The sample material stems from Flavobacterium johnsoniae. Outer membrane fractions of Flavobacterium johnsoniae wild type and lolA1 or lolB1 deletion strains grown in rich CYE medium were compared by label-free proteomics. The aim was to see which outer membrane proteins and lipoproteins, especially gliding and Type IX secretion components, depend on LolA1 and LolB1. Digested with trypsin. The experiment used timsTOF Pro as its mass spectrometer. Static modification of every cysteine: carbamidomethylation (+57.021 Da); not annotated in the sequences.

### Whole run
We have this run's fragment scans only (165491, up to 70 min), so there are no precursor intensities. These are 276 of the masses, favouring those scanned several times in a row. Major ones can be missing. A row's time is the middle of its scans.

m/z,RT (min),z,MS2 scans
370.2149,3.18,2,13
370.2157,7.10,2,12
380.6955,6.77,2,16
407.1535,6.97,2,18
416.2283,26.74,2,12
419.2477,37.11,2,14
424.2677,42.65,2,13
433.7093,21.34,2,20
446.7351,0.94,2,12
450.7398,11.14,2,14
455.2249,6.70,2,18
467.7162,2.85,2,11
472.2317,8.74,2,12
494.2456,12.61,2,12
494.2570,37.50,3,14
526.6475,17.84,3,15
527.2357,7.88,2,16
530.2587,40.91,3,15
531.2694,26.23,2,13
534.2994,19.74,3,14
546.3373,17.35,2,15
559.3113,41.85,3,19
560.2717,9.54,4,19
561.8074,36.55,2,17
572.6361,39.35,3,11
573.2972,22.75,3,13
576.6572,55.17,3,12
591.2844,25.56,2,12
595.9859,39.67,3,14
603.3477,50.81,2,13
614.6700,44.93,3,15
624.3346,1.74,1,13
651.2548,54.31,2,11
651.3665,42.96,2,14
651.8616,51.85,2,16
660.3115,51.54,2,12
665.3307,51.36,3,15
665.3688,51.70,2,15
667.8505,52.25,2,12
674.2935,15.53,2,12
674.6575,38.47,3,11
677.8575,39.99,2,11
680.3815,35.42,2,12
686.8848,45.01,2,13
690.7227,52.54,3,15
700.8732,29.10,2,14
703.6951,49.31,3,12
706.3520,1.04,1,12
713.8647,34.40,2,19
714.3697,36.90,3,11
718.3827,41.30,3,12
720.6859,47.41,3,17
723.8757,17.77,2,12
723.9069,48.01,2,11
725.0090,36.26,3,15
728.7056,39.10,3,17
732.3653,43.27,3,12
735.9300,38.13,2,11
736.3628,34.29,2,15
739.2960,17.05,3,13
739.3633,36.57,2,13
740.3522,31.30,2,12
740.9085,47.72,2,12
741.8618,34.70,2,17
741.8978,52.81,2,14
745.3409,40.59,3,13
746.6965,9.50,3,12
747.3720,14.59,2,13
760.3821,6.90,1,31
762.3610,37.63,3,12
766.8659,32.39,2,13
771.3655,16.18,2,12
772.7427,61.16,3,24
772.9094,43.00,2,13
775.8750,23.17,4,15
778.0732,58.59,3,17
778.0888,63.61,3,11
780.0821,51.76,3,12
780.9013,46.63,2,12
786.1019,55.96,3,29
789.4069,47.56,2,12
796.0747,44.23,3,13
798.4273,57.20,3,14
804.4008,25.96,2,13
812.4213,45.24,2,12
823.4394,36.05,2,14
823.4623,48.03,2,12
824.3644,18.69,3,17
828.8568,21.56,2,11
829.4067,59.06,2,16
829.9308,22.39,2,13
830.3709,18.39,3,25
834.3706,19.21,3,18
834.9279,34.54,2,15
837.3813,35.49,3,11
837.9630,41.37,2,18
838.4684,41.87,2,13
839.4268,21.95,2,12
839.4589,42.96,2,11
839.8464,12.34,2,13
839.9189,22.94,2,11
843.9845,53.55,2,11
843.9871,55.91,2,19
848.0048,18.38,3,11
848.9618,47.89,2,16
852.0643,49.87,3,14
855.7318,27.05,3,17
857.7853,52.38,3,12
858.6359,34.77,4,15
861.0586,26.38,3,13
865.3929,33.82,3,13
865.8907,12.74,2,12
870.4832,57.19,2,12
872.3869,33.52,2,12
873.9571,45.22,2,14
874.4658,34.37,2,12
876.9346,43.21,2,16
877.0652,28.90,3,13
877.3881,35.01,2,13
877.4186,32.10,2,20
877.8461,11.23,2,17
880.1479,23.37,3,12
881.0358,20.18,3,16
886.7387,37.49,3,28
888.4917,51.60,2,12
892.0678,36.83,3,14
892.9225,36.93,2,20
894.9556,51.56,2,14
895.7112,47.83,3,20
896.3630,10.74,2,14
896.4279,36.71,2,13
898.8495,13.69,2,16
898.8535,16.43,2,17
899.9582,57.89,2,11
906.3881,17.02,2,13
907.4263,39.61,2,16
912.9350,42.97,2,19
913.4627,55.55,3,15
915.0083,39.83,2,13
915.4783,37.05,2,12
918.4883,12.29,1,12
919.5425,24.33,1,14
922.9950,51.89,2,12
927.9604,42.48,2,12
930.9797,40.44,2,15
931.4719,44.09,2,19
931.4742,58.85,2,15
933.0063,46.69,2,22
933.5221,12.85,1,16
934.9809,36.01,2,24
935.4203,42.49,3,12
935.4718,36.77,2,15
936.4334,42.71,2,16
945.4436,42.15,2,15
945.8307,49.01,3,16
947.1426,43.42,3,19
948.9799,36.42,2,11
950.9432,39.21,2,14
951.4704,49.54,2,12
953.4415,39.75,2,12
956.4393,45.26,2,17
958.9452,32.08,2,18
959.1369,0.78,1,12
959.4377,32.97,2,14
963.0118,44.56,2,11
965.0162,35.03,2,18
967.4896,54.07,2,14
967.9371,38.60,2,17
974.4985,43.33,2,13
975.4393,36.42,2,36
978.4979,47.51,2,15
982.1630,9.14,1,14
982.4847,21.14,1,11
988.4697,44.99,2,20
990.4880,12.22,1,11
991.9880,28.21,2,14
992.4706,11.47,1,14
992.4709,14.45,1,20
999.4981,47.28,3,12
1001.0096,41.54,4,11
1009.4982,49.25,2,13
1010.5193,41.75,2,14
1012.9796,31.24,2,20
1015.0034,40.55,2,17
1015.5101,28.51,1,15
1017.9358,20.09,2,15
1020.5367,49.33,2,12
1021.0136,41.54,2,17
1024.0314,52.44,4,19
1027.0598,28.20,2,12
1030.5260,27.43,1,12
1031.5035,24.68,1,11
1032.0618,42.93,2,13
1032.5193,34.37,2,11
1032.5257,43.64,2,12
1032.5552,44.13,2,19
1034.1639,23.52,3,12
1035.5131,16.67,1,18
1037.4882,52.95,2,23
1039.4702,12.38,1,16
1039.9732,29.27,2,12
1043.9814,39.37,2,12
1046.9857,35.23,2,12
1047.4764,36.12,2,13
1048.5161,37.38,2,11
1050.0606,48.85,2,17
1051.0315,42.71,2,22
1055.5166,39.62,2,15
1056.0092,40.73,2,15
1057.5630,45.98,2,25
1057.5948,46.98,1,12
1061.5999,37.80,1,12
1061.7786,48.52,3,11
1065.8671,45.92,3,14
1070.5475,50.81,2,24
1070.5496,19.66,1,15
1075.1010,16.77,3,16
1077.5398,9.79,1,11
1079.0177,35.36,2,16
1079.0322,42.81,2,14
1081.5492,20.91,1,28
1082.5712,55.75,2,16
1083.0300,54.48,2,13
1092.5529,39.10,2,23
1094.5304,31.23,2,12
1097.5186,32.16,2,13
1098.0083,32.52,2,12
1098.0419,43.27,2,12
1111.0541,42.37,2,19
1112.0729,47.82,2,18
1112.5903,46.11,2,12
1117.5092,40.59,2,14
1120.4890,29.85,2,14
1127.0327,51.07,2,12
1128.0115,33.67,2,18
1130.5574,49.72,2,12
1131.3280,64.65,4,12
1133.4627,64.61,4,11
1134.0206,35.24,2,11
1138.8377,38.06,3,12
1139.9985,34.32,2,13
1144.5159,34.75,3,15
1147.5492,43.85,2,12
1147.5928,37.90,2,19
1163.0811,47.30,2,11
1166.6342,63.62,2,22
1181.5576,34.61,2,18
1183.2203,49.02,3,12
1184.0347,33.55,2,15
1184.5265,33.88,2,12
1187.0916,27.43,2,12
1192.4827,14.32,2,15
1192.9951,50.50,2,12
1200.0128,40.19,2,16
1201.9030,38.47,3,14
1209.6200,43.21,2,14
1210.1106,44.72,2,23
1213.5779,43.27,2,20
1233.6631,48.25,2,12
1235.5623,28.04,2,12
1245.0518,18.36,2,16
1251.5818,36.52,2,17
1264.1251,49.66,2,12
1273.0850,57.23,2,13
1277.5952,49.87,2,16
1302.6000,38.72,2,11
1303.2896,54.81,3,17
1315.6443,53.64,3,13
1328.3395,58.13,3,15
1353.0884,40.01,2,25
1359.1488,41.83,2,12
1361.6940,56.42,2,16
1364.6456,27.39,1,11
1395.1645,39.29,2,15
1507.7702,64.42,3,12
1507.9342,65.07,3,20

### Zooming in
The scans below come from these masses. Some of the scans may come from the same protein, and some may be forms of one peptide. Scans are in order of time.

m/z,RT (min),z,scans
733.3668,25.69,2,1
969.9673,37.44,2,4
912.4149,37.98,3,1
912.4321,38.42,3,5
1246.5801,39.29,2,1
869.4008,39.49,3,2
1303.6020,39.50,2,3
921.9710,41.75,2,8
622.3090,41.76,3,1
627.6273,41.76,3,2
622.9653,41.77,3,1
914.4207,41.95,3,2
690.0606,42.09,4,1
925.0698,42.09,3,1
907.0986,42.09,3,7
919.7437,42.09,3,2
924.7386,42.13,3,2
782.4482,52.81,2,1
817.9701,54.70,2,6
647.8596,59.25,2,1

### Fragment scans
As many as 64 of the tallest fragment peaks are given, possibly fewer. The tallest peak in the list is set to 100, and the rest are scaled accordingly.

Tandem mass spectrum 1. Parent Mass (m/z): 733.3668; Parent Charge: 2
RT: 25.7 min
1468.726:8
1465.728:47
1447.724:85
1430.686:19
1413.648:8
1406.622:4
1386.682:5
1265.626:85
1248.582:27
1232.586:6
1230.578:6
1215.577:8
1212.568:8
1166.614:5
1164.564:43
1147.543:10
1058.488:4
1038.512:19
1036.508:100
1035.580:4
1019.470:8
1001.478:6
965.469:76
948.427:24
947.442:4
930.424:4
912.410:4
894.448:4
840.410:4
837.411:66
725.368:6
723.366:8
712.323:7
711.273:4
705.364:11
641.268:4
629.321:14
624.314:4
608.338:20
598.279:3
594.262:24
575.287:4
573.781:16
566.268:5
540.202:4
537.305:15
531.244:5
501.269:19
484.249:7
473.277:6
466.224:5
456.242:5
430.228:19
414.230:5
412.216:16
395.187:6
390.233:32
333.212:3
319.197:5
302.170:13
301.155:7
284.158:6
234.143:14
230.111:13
Interpretation: SLTQAQNDAFGVSK
Confidence in the match: 0.99
Runners-up: none found
Protein: SusC-like TonB-dependent receptor (Fjoh_4559, A5FB67)
Peak labels: 230.111: internal TQ; 234.143: y2; 284.158: b3-H2O; 302.170: b3; 333.212: y3; 390.233: y4; 412.216: b4-H2O; 430.228: b4; 501.269: b5; 537.305: y5; 573.781: y11-H2O(2+); 608.338: y6; 629.321: b6; 705.364: y7-H2O; 723.366: y7; 725.368: b7-H2O; 837.411: y8; 912.410: b9-NH3; 947.442: y9-H2O; 948.427: y9-NH3; 965.469: y9; 1019.470: y10-NH3; 1036.508: y10; 1058.488: b10-H2O; 1147.543: y11-NH3; 1164.564: y11; 1215.577: b12-NH3; 1232.586: b12; 1248.582: y12-NH3; 1265.626: y12; 1465.728: p

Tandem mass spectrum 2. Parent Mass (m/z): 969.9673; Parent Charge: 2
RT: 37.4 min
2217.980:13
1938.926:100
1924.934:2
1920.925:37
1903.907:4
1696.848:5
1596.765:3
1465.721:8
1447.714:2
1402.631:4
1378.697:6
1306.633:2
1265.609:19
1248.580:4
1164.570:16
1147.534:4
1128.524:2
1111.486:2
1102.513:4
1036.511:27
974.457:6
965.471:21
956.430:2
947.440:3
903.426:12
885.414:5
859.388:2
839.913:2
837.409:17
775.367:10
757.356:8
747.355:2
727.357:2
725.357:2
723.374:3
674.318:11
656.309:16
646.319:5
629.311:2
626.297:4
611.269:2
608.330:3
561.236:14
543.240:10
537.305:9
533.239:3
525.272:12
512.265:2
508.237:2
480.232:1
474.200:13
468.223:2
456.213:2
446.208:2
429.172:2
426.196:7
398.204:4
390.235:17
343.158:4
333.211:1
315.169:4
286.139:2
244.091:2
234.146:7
Compared with scan 1, the neutral mass is about 473.20 Da heavier. Shared peaks include scan 1's y5, y6, y7, y8, y9, y10, y11 and y12. Shifted by that mass: that scan's b3 to 775.367 (b8 here), b4 to 903.426 (b9 here), b5 to 974.457 (b10 here), b6 to 1102.513 (b11 here).
Interpretation: GGEVMSLTQAQNDAFGVSK
Confidence in the match: 0.99
Runners-up: none found
Protein: SusC-like TonB-dependent receptor (Fjoh_4559, A5FB67)
Peak labels: 234.146: y2; 244.091: b3; 286.139: internal GEV; 315.169: a4; 333.211: y3; 343.158: b4; 390.235: y4; 429.172: internal AQND; 446.208: a5; 474.200: b5; 533.239: a6; 537.305: y5; 561.236: b6; 608.330: y6; 646.319: a7; 656.309: b7-H2O; 674.318: b7; 723.374: y7; 757.356: b8-H2O; 775.367: b8; 837.409: y8; 839.913: y16-NH3(2+); 885.414: b9-H2O; 903.426: b9; 947.440: y9-H2O; 965.471: y9; 974.457: b10; 1036.511: y10; 1102.513: b11; 1147.534: y11-NH3; 1164.570: y11; 1248.580: y12-NH3; 1265.609: y12; 1378.697: y13; 1402.631: b14; 1447.714: y14-H2O; 1465.721: y14; 1596.765: y15; 1938.926: p

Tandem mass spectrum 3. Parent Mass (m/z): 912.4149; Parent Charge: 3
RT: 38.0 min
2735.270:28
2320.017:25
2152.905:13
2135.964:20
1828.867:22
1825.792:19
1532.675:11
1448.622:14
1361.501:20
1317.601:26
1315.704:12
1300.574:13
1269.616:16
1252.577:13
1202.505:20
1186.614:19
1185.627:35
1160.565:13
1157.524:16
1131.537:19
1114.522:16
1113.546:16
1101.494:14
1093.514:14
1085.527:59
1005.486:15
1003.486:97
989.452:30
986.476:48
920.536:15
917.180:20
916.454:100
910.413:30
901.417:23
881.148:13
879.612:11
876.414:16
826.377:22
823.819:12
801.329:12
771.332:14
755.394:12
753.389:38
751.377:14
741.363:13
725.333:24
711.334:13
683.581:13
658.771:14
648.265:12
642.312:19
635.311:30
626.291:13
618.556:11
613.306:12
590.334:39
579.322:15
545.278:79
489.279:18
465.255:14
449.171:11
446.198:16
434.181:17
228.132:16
Interpretation: INAVM[Oxidation]PDGTAVTTMDAQSYYTTVGGR
Confidence in the match: 0.90
Runners-up: none found
Protein: SusC-like TonB-dependent receptor (Fjoh_4559, A5FB67)
Peak labels: 228.132: b2; 449.171: internal TTMD; 489.279: y5; 545.278: b5; 590.334: y6; 753.389: y7; 916.454: y8; 986.476: b10; 1003.486: y9; 1085.527: b11; 1113.546: y10-H2O; 1114.522: y10-NH3; 1131.537: y10; 1269.616: b13-H2O; 1300.574: y12-NH3; 1317.601: y12; 1448.622: y13; 1532.675: y14-NH3; 2320.017: y22-H2O; 2735.270: p

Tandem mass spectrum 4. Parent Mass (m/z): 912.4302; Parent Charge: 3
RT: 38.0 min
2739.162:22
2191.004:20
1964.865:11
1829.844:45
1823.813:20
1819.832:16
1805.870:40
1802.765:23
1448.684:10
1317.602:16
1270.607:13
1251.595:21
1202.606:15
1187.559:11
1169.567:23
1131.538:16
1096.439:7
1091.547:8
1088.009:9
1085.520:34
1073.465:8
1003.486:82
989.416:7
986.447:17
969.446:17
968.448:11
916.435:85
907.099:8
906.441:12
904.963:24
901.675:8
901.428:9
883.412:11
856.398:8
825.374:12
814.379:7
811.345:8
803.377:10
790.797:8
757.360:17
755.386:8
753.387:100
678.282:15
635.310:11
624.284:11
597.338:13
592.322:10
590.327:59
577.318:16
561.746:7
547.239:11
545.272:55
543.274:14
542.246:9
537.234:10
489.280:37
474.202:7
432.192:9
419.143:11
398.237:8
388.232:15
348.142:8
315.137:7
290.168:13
Same precursor as scan 3 and at about the same time. The peaks in common include scan 3's b11, y5, y6, y7, y8, y9, y10 and y12.
Interpretation: INAVM[Oxidation]PDGTAVTTMDAQSYYTTVGGR
Confidence in the match: 0.99
Runners-up: none found
Protein: SusC-like TonB-dependent receptor (Fjoh_4559, A5FB67)
Peak labels: 388.232: y4; 398.237: b4; 432.192: internal NAVM[Oxidation]; 489.280: y5; 545.272: b5; 590.327: y6; 753.387: y7; 757.360: b7; 814.379: b8; 906.441: p-H2O(3+); 916.435: y8; 968.448: b10-H2O; 969.446: b10-NH3; 986.447: b10; 1003.486: y9; 1085.520: b11; 1131.538: y10; 1169.567: b12-NH3; 1270.607: b13-NH3; 1317.602: y12; 1802.765: b18-NH3; 1819.832: b18; 1964.865: b19-H2O; 2191.004: y21

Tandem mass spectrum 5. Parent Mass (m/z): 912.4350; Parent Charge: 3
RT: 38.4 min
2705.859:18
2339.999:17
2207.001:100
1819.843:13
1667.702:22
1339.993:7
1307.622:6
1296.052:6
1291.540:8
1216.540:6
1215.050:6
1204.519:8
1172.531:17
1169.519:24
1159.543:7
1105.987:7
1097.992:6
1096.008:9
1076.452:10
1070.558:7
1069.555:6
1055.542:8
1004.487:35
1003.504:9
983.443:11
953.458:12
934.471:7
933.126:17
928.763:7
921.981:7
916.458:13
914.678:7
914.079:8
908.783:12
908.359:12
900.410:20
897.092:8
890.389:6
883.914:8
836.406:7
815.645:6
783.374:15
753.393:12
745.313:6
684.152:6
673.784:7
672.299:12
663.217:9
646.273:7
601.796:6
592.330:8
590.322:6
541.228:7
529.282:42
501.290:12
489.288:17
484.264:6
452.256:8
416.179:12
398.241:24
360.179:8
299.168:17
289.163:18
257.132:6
The same precursor as scan 4 and at about the same time. A modification may sit on another residue here, which would move the fragments between the two sites. Shared peaks include that scan's b4, b18, y6 and y7.
Interpretation: INAVMPDGTAVTTM[Oxidation]DAQSYYTTVGGR
Confidence in the match: 0.90
Runners-up: none found
Protein: SusC-like TonB-dependent receptor (Fjoh_4559, A5FB67)
Peak labels: 289.163: y3; 299.168: b3; 398.241: b4; 501.290: a5; 529.282: b5; 590.322: y6; 601.796: y11(2+); 753.393: y7; 916.458: y8; 953.458: b10-NH3; 1169.519: y22(2+); 1819.843: b18; 2207.001: y21

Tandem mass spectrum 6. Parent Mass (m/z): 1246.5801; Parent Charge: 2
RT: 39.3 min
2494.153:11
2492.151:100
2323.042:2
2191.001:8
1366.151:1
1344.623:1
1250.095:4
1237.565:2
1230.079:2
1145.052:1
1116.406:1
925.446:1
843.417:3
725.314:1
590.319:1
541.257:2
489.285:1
Against scan 4, this peptide measures about 243.12 Da lighter. The peaks in common include scan 4's y5, y6 and y21.
Interpretation: AVMPDGTAVTTMDAQSYYTTVGGR
Confidence in the match: 0.60
Runners-up: something else (confidence 0.40)
Protein: SusC-like TonB-dependent receptor (Fjoh_4559, A5FB67), if the peptide is right
Peak labels: 489.285: y5; 590.319: y6; 925.446: b10-H2O; 1237.565: p-H2O(2+); 2191.001: y21; 2492.151: p

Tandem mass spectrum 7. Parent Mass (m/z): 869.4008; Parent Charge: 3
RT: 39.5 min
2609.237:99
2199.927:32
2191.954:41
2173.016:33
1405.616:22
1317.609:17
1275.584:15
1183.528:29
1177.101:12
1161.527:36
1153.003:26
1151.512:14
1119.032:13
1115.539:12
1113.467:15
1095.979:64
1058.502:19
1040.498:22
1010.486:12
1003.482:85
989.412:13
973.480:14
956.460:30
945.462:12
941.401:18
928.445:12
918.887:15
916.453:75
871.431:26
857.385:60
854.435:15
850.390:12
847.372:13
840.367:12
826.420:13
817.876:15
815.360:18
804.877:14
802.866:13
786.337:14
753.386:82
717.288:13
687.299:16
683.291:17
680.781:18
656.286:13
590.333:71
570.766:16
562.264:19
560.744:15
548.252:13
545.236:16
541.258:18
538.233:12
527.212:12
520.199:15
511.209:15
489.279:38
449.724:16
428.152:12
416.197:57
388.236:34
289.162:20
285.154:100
Relative to scan 3, this peptide measures about 129.04 Da lighter. Shared peaks include that scan's y5, y6, y7, y8, y9 and y12.
Interpretation: NAVMPDGTAVTTMDAQSYYTTVGGR
Confidence in the match: 0.99
Runners-up: none found
Protein: SusC-like TonB-dependent receptor (Fjoh_4559, A5FB67)
Peak labels: 285.154: b3; 289.162: y3; 388.236: y4; 416.197: b4; 449.724: y8-H2O(2+); 489.279: y5; 590.333: y6; 753.386: y7; 786.337: b8; 840.367: b9-NH3; 857.385: b9; 916.453: y8; 956.460: b10; 1003.482: y9; 1153.003: y22-NH3(2+); 1161.527: y22(2+); 1317.609: y12; 2173.016: y21-H2O

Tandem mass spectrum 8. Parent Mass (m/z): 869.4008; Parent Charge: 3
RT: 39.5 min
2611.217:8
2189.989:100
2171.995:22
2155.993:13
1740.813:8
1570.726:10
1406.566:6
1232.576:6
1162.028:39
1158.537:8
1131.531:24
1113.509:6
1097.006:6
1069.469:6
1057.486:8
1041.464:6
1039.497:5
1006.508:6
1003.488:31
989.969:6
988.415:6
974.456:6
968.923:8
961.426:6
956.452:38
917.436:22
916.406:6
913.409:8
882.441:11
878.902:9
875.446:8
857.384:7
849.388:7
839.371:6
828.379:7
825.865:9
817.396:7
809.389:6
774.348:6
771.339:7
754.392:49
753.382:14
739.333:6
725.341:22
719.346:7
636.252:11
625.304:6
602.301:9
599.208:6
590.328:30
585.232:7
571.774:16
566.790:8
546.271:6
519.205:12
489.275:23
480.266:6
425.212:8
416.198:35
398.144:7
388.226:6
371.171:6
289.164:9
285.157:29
Same precursor as scan 7 and at about the same time. Shared peaks include scan 7's b9, b10, y3, y4, y5, y6, y7 and y9.
Interpretation: NAVMPDGTAVTTMDAQSYYTTVGGR
Confidence in the match: 0.99
Runners-up: none found
Protein: SusC-like TonB-dependent receptor (Fjoh_4559, A5FB67)
Peak labels: 285.157: b3; 289.164: y3; 388.226: y4; 416.198: b4; 489.275: y5; 590.328: y6; 753.382: y7; 825.865: y15(2+); 839.371: b9-H2O; 857.384: b9; 956.452: b10; 989.969: y19(2+); 1003.488: y9; 1039.497: b11-H2O; 1057.486: b11; 1131.531: y10; 1158.537: b12

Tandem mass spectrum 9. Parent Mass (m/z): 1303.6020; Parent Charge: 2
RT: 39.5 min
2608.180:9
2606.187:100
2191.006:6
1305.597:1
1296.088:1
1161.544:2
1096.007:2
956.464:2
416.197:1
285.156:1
Same neutral mass as scan 7, in a different charge state and at about the same time. Recurring here: scan 7's b3, b4, b10 and y22(2+).
Interpretation: NAVMPDGTAVTTMDAQSYYTTVGGR
Confidence in the match: 0.60
Runners-up: something else (confidence 0.40)
Protein: SusC-like TonB-dependent receptor (Fjoh_4559, A5FB67), if the peptide is right
Peak labels: 285.156: b3; 416.197: b4; 956.464: b10; 1096.007: y21(2+); 1161.544: y22(2+); 2191.006: y21; 2606.187: p

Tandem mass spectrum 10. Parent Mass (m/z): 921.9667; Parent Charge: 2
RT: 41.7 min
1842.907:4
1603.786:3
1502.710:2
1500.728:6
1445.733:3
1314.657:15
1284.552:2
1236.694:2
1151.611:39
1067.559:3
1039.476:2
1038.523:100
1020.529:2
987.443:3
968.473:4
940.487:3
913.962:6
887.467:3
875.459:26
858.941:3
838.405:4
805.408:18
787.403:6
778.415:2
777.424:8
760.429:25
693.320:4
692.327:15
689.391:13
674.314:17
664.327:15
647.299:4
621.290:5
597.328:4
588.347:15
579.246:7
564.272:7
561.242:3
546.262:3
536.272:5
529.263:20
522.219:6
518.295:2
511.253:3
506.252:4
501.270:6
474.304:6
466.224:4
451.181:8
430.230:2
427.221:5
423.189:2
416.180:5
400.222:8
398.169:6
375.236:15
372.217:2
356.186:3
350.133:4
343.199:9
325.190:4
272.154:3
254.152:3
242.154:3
Interpretation: AGITGEYIYDATNVSLR
Confidence in the match: 0.99
Runners-up: none found
Protein: SusC-like TonB-dependent receptor (Fjoh_4559, A5FB67)
Peak labels: 242.154: b3; 325.190: b4-H2O; 343.199: b4; 350.133: internal GEY; 375.236: y3; 400.222: b5; 451.181: internal TGEY; 474.304: y4; 501.270: a6; 511.253: b6-H2O; 529.263: b6; 588.347: y5; 664.327: a7; 674.314: b7-H2O; 689.391: y6; 692.327: b7; 760.429: y7; 787.403: b8-H2O; 805.408: b8; 875.459: y8; 968.473: b9; 1038.523: y9; 1151.611: y10; 1314.657: y11; 1500.728: y13

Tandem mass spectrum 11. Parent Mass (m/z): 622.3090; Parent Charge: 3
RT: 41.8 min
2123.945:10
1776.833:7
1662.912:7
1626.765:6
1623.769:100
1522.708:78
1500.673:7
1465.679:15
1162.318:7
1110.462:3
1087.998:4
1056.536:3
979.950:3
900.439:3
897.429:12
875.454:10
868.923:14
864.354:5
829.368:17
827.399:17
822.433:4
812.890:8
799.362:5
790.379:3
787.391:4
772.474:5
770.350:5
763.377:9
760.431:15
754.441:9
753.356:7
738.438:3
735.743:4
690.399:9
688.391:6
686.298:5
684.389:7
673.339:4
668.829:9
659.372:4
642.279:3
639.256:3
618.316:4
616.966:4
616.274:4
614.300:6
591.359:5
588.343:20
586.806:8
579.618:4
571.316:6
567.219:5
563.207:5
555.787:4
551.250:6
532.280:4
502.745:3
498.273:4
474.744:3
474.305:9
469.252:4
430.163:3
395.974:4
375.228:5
Compared with scan 10, this peptide measures about 21.99 Da heavier. The peaks in common include that scan's y3, y4, y5, y7 and y8. Shifted by that mass: that scan's b6 to 551.250, b8 to 827.399, y13 to 1522.708.
Interpretation: AGITGEYIYDATNVSLR with a sodium ion in place of a proton (+21.982 Da) (unlocalised)
Confidence in the match: 0.90
Runners-up: none found
Protein: SusC-like TonB-dependent receptor (Fjoh_4559, A5FB67)
Peak labels: 375.228: y3; 474.305: y4; 551.250: b6; 571.316: y5-NH3; 579.618: y15(3+); 588.343: y5; 753.356: y13-NH3(2+); 760.431: y7; 827.399: b8; 868.923: y15(2+); 875.454: y8; 897.429: y16(2+); 1465.679: y12; 1522.708: y13; 1623.769: y14; 1776.833: y16-NH3

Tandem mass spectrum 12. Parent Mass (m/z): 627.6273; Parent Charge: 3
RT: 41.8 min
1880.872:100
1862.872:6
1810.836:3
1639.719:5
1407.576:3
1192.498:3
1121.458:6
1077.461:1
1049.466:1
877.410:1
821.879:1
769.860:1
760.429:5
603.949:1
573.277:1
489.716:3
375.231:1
Interpretation: AGITGEYIYDATNVSLR with a calcium ion in place of two protons (+37.947 Da) (unlocalised)
Confidence in the match: 0.40
Runners-up: something else (confidence 0.60)
Protein: SusC-like TonB-dependent receptor (Fjoh_4559, A5FB67), if the peptide is right
Peak labels: 375.231: y3; 603.949: y16(3+); 760.429: y7; 1121.458: b10; 1192.498: b11; 1407.576: b13; 1639.719: y14; 1880.872: p

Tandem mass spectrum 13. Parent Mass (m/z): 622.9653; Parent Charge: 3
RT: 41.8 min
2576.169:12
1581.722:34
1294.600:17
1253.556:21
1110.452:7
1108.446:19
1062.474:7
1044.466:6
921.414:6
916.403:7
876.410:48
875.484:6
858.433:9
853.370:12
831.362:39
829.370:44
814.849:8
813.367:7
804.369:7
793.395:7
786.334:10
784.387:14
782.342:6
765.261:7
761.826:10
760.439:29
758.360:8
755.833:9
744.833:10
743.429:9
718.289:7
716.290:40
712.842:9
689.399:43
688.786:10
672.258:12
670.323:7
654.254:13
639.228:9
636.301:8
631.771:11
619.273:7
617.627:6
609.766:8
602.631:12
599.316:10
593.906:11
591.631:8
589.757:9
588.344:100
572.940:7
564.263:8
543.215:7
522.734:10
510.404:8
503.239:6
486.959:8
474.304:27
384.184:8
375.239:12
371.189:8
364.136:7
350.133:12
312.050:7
Against scan 10, the neutral mass is about 23.96 Da heavier. Shared peaks include that scan's y3, y4, y5, y6 and y7. Moved by the same mass: that scan's b7 to 716.290, b8 to 829.370.
Interpretation: AGITGEYIYDATNVSLR and an aluminium ion in place of three protons (+23.958 Da), position not fixed by the fragments
Confidence in the match: 0.90
Runners-up: none found
Protein: SusC-like TonB-dependent receptor (Fjoh_4559, A5FB67)
Peak labels: 375.239: y3; 474.304: y4; 588.344: y5; 689.399: y6; 716.290: b7; 760.439: y7; 804.369: y14-H2O(2+); 813.367: y14(2+); 829.370: b8; 858.433: y8-NH3

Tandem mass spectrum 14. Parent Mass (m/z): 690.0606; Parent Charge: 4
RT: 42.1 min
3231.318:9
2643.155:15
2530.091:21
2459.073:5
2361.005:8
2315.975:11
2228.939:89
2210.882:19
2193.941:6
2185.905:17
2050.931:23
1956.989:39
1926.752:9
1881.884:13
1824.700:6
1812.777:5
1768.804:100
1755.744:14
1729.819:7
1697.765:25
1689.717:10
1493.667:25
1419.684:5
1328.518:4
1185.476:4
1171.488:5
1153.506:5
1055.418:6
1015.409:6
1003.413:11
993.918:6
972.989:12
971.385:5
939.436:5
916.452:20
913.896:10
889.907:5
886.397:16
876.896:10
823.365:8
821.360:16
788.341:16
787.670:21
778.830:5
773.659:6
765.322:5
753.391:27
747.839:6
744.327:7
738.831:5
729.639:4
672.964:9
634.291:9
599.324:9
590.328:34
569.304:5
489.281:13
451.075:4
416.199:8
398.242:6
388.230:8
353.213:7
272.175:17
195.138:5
Interpretation: INAVMPDGTAVTTMDAQSYYTTVGGR with a calcium ion in place of two protons (+37.947 Da) (unlocalised)
Confidence in the match: 0.40
Runners-up: something else (confidence 0.60)
Protein: SusC-like TonB-dependent receptor (Fjoh_4559, A5FB67), if the peptide is right
Peak labels: 388.230: y4; 398.242: b4; 416.199: internal NAVM; 489.281: y5; 590.328: y6; 753.391: y7; 916.452: y8; 1171.488: y22-H2O(2+); 2228.939: y21; 2459.073: y23; 2530.091: y24

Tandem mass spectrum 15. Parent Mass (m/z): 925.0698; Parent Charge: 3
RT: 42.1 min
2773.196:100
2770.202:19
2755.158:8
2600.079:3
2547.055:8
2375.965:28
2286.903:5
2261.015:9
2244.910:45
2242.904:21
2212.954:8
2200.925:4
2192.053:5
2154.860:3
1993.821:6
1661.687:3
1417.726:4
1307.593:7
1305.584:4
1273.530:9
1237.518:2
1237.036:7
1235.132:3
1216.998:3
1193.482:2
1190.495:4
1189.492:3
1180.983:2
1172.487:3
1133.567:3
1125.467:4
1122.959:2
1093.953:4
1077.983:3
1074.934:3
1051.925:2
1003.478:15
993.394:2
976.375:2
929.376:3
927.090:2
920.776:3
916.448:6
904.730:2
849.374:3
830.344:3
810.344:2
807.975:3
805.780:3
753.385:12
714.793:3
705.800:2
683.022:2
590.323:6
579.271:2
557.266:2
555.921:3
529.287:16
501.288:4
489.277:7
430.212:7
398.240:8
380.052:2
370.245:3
Interpretation: INAVMPDGTAVTTM[Oxidation]DAQSYYTTVGGR and a calcium ion in place of two protons (+37.947 Da), position not fixed by the fragments
Confidence in the match: 0.40
Runners-up: something else (confidence 0.60)
Protein: SusC-like TonB-dependent receptor (Fjoh_4559, A5FB67), if the peptide is right
Peak labels: 370.245: a4; 398.240: b4; 489.277: y5; 529.287: b5; 557.266: y10-H2O(2+); 590.323: y6; 753.385: y7; 916.448: y8; 1003.478: y9; 1122.959: y21(2+); 1190.495: b12-H2O; 1273.530: y24(2+); 2244.910: y21; 2375.965: y22; 2773.196: p

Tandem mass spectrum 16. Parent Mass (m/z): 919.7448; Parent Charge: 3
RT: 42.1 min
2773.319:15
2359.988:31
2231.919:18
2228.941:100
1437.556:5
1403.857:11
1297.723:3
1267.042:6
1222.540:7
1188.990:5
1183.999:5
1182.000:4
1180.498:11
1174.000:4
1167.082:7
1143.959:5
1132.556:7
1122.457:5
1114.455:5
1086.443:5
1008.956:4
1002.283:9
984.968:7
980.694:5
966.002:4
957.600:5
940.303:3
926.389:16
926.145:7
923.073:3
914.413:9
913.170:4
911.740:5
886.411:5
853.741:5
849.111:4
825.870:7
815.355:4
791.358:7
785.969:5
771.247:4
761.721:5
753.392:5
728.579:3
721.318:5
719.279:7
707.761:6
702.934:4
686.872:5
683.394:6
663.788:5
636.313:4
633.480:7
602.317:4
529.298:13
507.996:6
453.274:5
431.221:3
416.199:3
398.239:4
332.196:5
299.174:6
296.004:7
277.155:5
Interpretation: not identified

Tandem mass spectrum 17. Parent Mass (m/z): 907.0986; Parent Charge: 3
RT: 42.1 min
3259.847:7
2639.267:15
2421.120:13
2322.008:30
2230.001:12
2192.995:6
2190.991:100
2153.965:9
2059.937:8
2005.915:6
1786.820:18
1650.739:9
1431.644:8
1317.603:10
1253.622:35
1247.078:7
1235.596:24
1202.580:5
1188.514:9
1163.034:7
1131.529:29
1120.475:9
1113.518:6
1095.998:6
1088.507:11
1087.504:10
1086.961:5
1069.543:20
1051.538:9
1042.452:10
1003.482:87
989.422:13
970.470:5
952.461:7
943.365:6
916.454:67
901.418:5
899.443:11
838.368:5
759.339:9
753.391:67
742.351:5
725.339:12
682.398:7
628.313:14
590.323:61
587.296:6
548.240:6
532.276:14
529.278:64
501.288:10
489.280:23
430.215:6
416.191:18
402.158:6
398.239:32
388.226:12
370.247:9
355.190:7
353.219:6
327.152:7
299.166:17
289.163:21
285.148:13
Relative to scan 3, the neutral mass is about 15.95 Da lighter. Recurring here: that scan's y5, y6, y7, y8, y9, y10 and y12.
Interpretation: INAVMPDGTAVTTMDAQSYYTTVGGR
Confidence in the match: 0.99
Runners-up: none found
Protein: SusC-like TonB-dependent receptor (Fjoh_4559, A5FB67)
Peak labels: 289.163: y3; 299.166: b3; 370.247: a4; 388.226: y4; 398.239: b4; 402.158: internal DAQS; 489.280: y5; 501.288: a5; 529.278: b5; 590.323: y6; 753.391: y7; 899.443: b9; 901.418: p-NH3(3+); 916.454: y8; 952.461: b10-H2O; 970.470: b10; 1003.482: y9; 1051.538: b11-H2O; 1069.543: b11; 1087.504: y21-NH3(2+); 1095.998: y21(2+); 1113.518: y10-H2O; 1131.529: y10; 1202.580: y11; 1253.622: b13-H2O; 1317.603: y12; 1431.644: y13-NH3; 1650.739: y15; 1786.820: b18-NH3; 2190.991: y21; 2322.008: y22; 2421.120: y23

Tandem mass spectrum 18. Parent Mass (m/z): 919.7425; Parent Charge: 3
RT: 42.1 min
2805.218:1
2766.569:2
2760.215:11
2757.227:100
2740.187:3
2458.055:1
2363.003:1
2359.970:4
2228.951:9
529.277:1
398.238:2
Interpretation: INAVMPDGTAVTTMDAQSYYTTVGGR, carrying a calcium ion in place of two protons (+37.947 Da) at an undetermined site
Confidence in the match: 0.40
Runners-up: something else (confidence 0.60)
Protein: SusC-like TonB-dependent receptor (Fjoh_4559, A5FB67), if the peptide is right
Peak labels: 398.238: b4; 529.277: b5; 2228.951: y21; 2359.970: y22; 2757.227: p

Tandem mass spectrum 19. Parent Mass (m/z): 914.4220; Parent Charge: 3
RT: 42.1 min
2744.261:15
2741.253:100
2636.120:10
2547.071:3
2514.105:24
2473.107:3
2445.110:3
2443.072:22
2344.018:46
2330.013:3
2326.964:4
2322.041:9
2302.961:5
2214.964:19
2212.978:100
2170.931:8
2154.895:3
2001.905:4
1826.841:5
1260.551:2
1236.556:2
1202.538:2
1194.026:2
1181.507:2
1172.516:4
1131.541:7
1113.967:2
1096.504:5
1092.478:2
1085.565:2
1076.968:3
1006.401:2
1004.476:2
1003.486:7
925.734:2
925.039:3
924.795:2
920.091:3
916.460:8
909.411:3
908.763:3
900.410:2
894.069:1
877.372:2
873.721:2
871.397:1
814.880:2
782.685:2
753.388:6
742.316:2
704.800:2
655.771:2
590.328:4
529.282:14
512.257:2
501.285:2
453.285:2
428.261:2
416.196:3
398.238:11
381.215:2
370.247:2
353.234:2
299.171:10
Interpretation: INAVMPDGTAVTTMDAQSYYTTVGGR, carrying a sodium ion in place of a proton (+21.982 Da) at an undetermined site
Confidence in the match: 0.40
Runners-up: something else (confidence 0.60)
Protein: SusC-like TonB-dependent receptor (Fjoh_4559, A5FB67), if the peptide is right
Peak labels: 299.171: b3; 370.247: a4; 381.215: b4-NH3; 398.238: b4; 416.196: internal NAVM; 501.285: a5; 512.257: b5-NH3; 529.282: b5; 590.328: y6; 753.388: y7; 908.763: p-NH3(3+); 916.460: y8; 1003.486: y9; 1131.541: y10; 1172.516: y22(2+); 2212.978: y21; 2326.964: y22-NH3; 2344.018: y22; 2443.072: y23; 2514.105: y24; 2741.253: p

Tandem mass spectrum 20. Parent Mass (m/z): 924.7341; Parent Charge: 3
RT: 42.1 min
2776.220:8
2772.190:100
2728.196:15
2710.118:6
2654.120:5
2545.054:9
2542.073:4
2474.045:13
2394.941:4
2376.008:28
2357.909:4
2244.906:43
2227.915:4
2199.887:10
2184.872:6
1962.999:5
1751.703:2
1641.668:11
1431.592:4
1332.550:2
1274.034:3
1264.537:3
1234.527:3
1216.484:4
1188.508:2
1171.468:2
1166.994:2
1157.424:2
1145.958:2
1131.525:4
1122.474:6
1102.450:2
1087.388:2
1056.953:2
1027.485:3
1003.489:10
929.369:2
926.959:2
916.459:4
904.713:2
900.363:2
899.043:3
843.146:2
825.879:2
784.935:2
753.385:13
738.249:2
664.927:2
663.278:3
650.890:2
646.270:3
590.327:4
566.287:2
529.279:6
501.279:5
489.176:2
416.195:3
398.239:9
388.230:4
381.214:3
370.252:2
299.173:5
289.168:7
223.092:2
Interpretation: INAVMPDGTAVTTMDAQSYYTTVGGR plus an iron(III) ion in place of three protons (+52.911 Da), site not determined
Confidence in the match: 0.40
Runners-up: something else (confidence 0.60)
Protein: SusC-like TonB-dependent receptor (Fjoh_4559, A5FB67), if the peptide is right
Peak labels: 299.173: b3; 381.214: b4-NH3; 388.230: y4; 398.239: b4; 416.195: internal NAVM; 529.279: b5; 590.327: y6; 753.385: y7; 825.879: y15(2+); 916.459: y8; 1003.489: y9; 1122.474: y21(2+); 1131.525: y10; 1264.537: y24-NH3(2+); 1641.668: b16; 1751.703: b17-H2O; 2357.909: y22-NH3; 2474.045: y23; 2545.054: y24; 2772.190: p

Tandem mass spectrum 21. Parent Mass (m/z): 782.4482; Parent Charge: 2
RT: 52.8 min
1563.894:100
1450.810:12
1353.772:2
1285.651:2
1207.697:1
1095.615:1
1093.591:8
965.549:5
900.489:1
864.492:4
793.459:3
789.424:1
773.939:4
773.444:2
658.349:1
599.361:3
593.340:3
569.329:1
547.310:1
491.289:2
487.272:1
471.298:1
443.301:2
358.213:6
Interpretation: LPFIQTASISFIAR
Confidence in the match: 0.99
Runners-up: none found
Protein: SusC-like TonB-dependent receptor (Fjoh_4559, A5FB67)
Peak labels: 358.213: b3; 443.301: a4; 471.298: b4; 547.310: y10(2+); 593.340: y5; 599.361: b5; 773.444: p-H2O(2+); 773.939: p-NH3(2+); 793.459: y7; 864.492: y8; 965.549: y9; 1093.591: y10; 1353.772: y12; 1450.810: y13; 1563.894: p

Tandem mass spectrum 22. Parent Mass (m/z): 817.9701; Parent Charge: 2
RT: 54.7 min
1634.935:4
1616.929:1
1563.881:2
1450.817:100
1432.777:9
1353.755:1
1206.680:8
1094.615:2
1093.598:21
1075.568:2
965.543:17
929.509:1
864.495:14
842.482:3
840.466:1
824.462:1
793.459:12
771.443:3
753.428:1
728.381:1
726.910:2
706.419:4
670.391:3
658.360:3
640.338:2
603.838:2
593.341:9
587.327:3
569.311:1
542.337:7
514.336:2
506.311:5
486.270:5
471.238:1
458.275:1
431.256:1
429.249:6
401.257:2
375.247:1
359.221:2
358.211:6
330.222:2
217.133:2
Relative to scan 21, this peptide measures about 71.04 Da heavier. The peaks in common include scan 21's y5, y7, y8, y9, y10, y12 and y13. Shifted by that mass: scan 21's b3 to 429.249 (b4 here), b4 to 542.337 (b5 here), b5 to 670.391 (b6 here).
Interpretation: ALPFIQTASISFIAR
Confidence in the match: 0.99
Runners-up: none found
Protein: SusC-like TonB-dependent receptor (Fjoh_4559, A5FB67)
Peak labels: 358.211: internal LPF; 401.257: a4; 429.249: b4; 486.270: internal PFIQ; 506.311: y4; 514.336: a5; 542.337: b5; 593.341: y5; 603.838: y11(2+); 658.360: internal PFIQTA; 670.391: b6; 706.419: y6; 753.428: b7-H2O; 771.443: b7; 793.459: y7; 824.462: b8-H2O; 842.482: b8; 864.495: y8; 929.509: b9; 965.543: y9; 1093.598: y10; 1206.680: y11; 1353.755: y12; 1432.777: y13-H2O; 1450.817: y13; 1563.881: y14; 1634.935: p

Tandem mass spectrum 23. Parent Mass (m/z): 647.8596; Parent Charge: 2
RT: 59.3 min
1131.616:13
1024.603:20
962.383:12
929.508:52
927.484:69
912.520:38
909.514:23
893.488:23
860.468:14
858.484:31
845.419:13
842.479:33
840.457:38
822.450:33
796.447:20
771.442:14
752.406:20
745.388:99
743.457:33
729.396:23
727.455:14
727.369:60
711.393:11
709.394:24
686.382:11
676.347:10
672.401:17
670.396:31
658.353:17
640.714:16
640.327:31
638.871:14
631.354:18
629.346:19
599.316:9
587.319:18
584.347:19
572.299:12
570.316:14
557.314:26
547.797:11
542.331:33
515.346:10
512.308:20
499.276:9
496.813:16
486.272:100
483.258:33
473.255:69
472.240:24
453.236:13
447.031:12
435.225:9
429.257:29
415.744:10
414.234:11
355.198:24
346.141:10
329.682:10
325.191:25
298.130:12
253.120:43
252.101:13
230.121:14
Relative to scan 22, this peptide measures about 340.22 Da lighter. The peaks in common include that scan's b4, b5, b6, b7, b8 and b9. Shifted by that mass: that scan's y5 to 253.120 (y2 here), y7 to 453.236 (y4 here).
Interpretation: ALPFIQTASISF
Confidence in the match: 0.99
Runners-up: none found
Protein: SusC-like TonB-dependent receptor (Fjoh_4559, A5FB67)
Peak labels: 253.120: y2; 429.257: b4; 435.225: y4-H2O; 453.236: y4; 542.331: b5; 670.396: b6; 771.442: b7; 842.479: b8; 929.508: b9; 1024.603: b10-H2O

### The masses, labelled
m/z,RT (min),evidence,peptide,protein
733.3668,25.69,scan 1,SLTQAQNDAFGVSK,SusC-like TonB-dependent receptor (A5FB67)
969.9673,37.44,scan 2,GGEVMSLTQAQNDAFGVSK,SusC-like TonB-dependent receptor (A5FB67)
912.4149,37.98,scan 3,INAVM[Oxidation]PDGTAVTTMDAQSYYTTVGGR,SusC-like TonB-dependent receptor (A5FB67)
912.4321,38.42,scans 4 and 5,INAVM[Oxidation]PDGTAVTTMDAQSYYTTVGGR,SusC-like TonB-dependent receptor (A5FB67)
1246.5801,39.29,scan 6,AVMPDGTAVTTMDAQSYYTTVGGR (uncertain),"SusC-like TonB-dependent receptor (A5FB67), if the peptide is right"
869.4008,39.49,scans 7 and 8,NAVMPDGTAVTTMDAQSYYTTVGGR,SusC-like TonB-dependent receptor (A5FB67)
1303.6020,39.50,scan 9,NAVMPDGTAVTTMDAQSYYTTVGGR (uncertain),"SusC-like TonB-dependent receptor (A5FB67), if the peptide is right"
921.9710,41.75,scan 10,AGITGEYIYDATNVSLR,SusC-like TonB-dependent receptor (A5FB67)
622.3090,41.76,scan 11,"AGITGEYIYDATNVSLR and a sodium ion in place of a proton (+21.982 Da), position not fixed by the fragments",SusC-like TonB-dependent receptor (A5FB67)
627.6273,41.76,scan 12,AGITGEYIYDATNVSLR with a calcium ion in place of two protons (+37.947 Da); the site is not settled (only a guess),"SusC-like TonB-dependent receptor (A5FB67), if the peptide is right"
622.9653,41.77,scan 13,"AGITGEYIYDATNVSLR plus an aluminium ion in place of three protons (+23.958 Da), site not determined",SusC-like TonB-dependent receptor (A5FB67)
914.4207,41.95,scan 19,"INAVMPDGTAVTTMDAQSYYTTVGGR and a sodium ion in place of a proton (+21.982 Da), position not fixed by the fragments (only a guess)","SusC-like TonB-dependent receptor (A5FB67), if the peptide is right"
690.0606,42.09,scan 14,"INAVMPDGTAVTTMDAQSYYTTVGGR plus a calcium ion in place of two protons (+37.947 Da), site not determined (only a guess)","SusC-like TonB-dependent receptor (A5FB67), if the peptide is right"
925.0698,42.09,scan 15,"INAVMPDGTAVTTM[Oxidation]DAQSYYTTVGGR plus a calcium ion in place of two protons (+37.947 Da), site not determined (only a guess)","SusC-like TonB-dependent receptor (A5FB67), if the peptide is right"
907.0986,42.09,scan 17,INAVMPDGTAVTTMDAQSYYTTVGGR,SusC-like TonB-dependent receptor (A5FB67)
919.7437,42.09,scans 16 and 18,INAVMPDGTAVTTMDAQSYYTTVGGR + a calcium ion in place of two protons (+37.947 Da) (site open) (only a guess),"SusC-like TonB-dependent receptor (A5FB67), if the peptide is right"
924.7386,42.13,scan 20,"INAVMPDGTAVTTMDAQSYYTTVGGR and an iron(III) ion in place of three protons (+52.911 Da), position not fixed by the fragments (only a guess)","SusC-like TonB-dependent receptor (A5FB67), if the peptide is right"
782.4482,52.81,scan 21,LPFIQTASISFIAR,SusC-like TonB-dependent receptor (A5FB67)
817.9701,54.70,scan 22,ALPFIQTASISFIAR,SusC-like TonB-dependent receptor (A5FB67)
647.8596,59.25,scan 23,ALPFIQTASISF,SusC-like TonB-dependent receptor (A5FB67)

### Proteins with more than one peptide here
- Scans 1, 2, 3, 4, 5, 7, 8, 10, 11, 13, 17, 21, 22 and 23: 8 peptides of SusC-like TonB-dependent receptor (Fjoh_4559, A5FB67). These scans cover residues 866-884, 897-939 and 951-965 of its 1010 residues. Scans 6, 9, 12, 14, 15, 18, 19 and 20 may belong here too.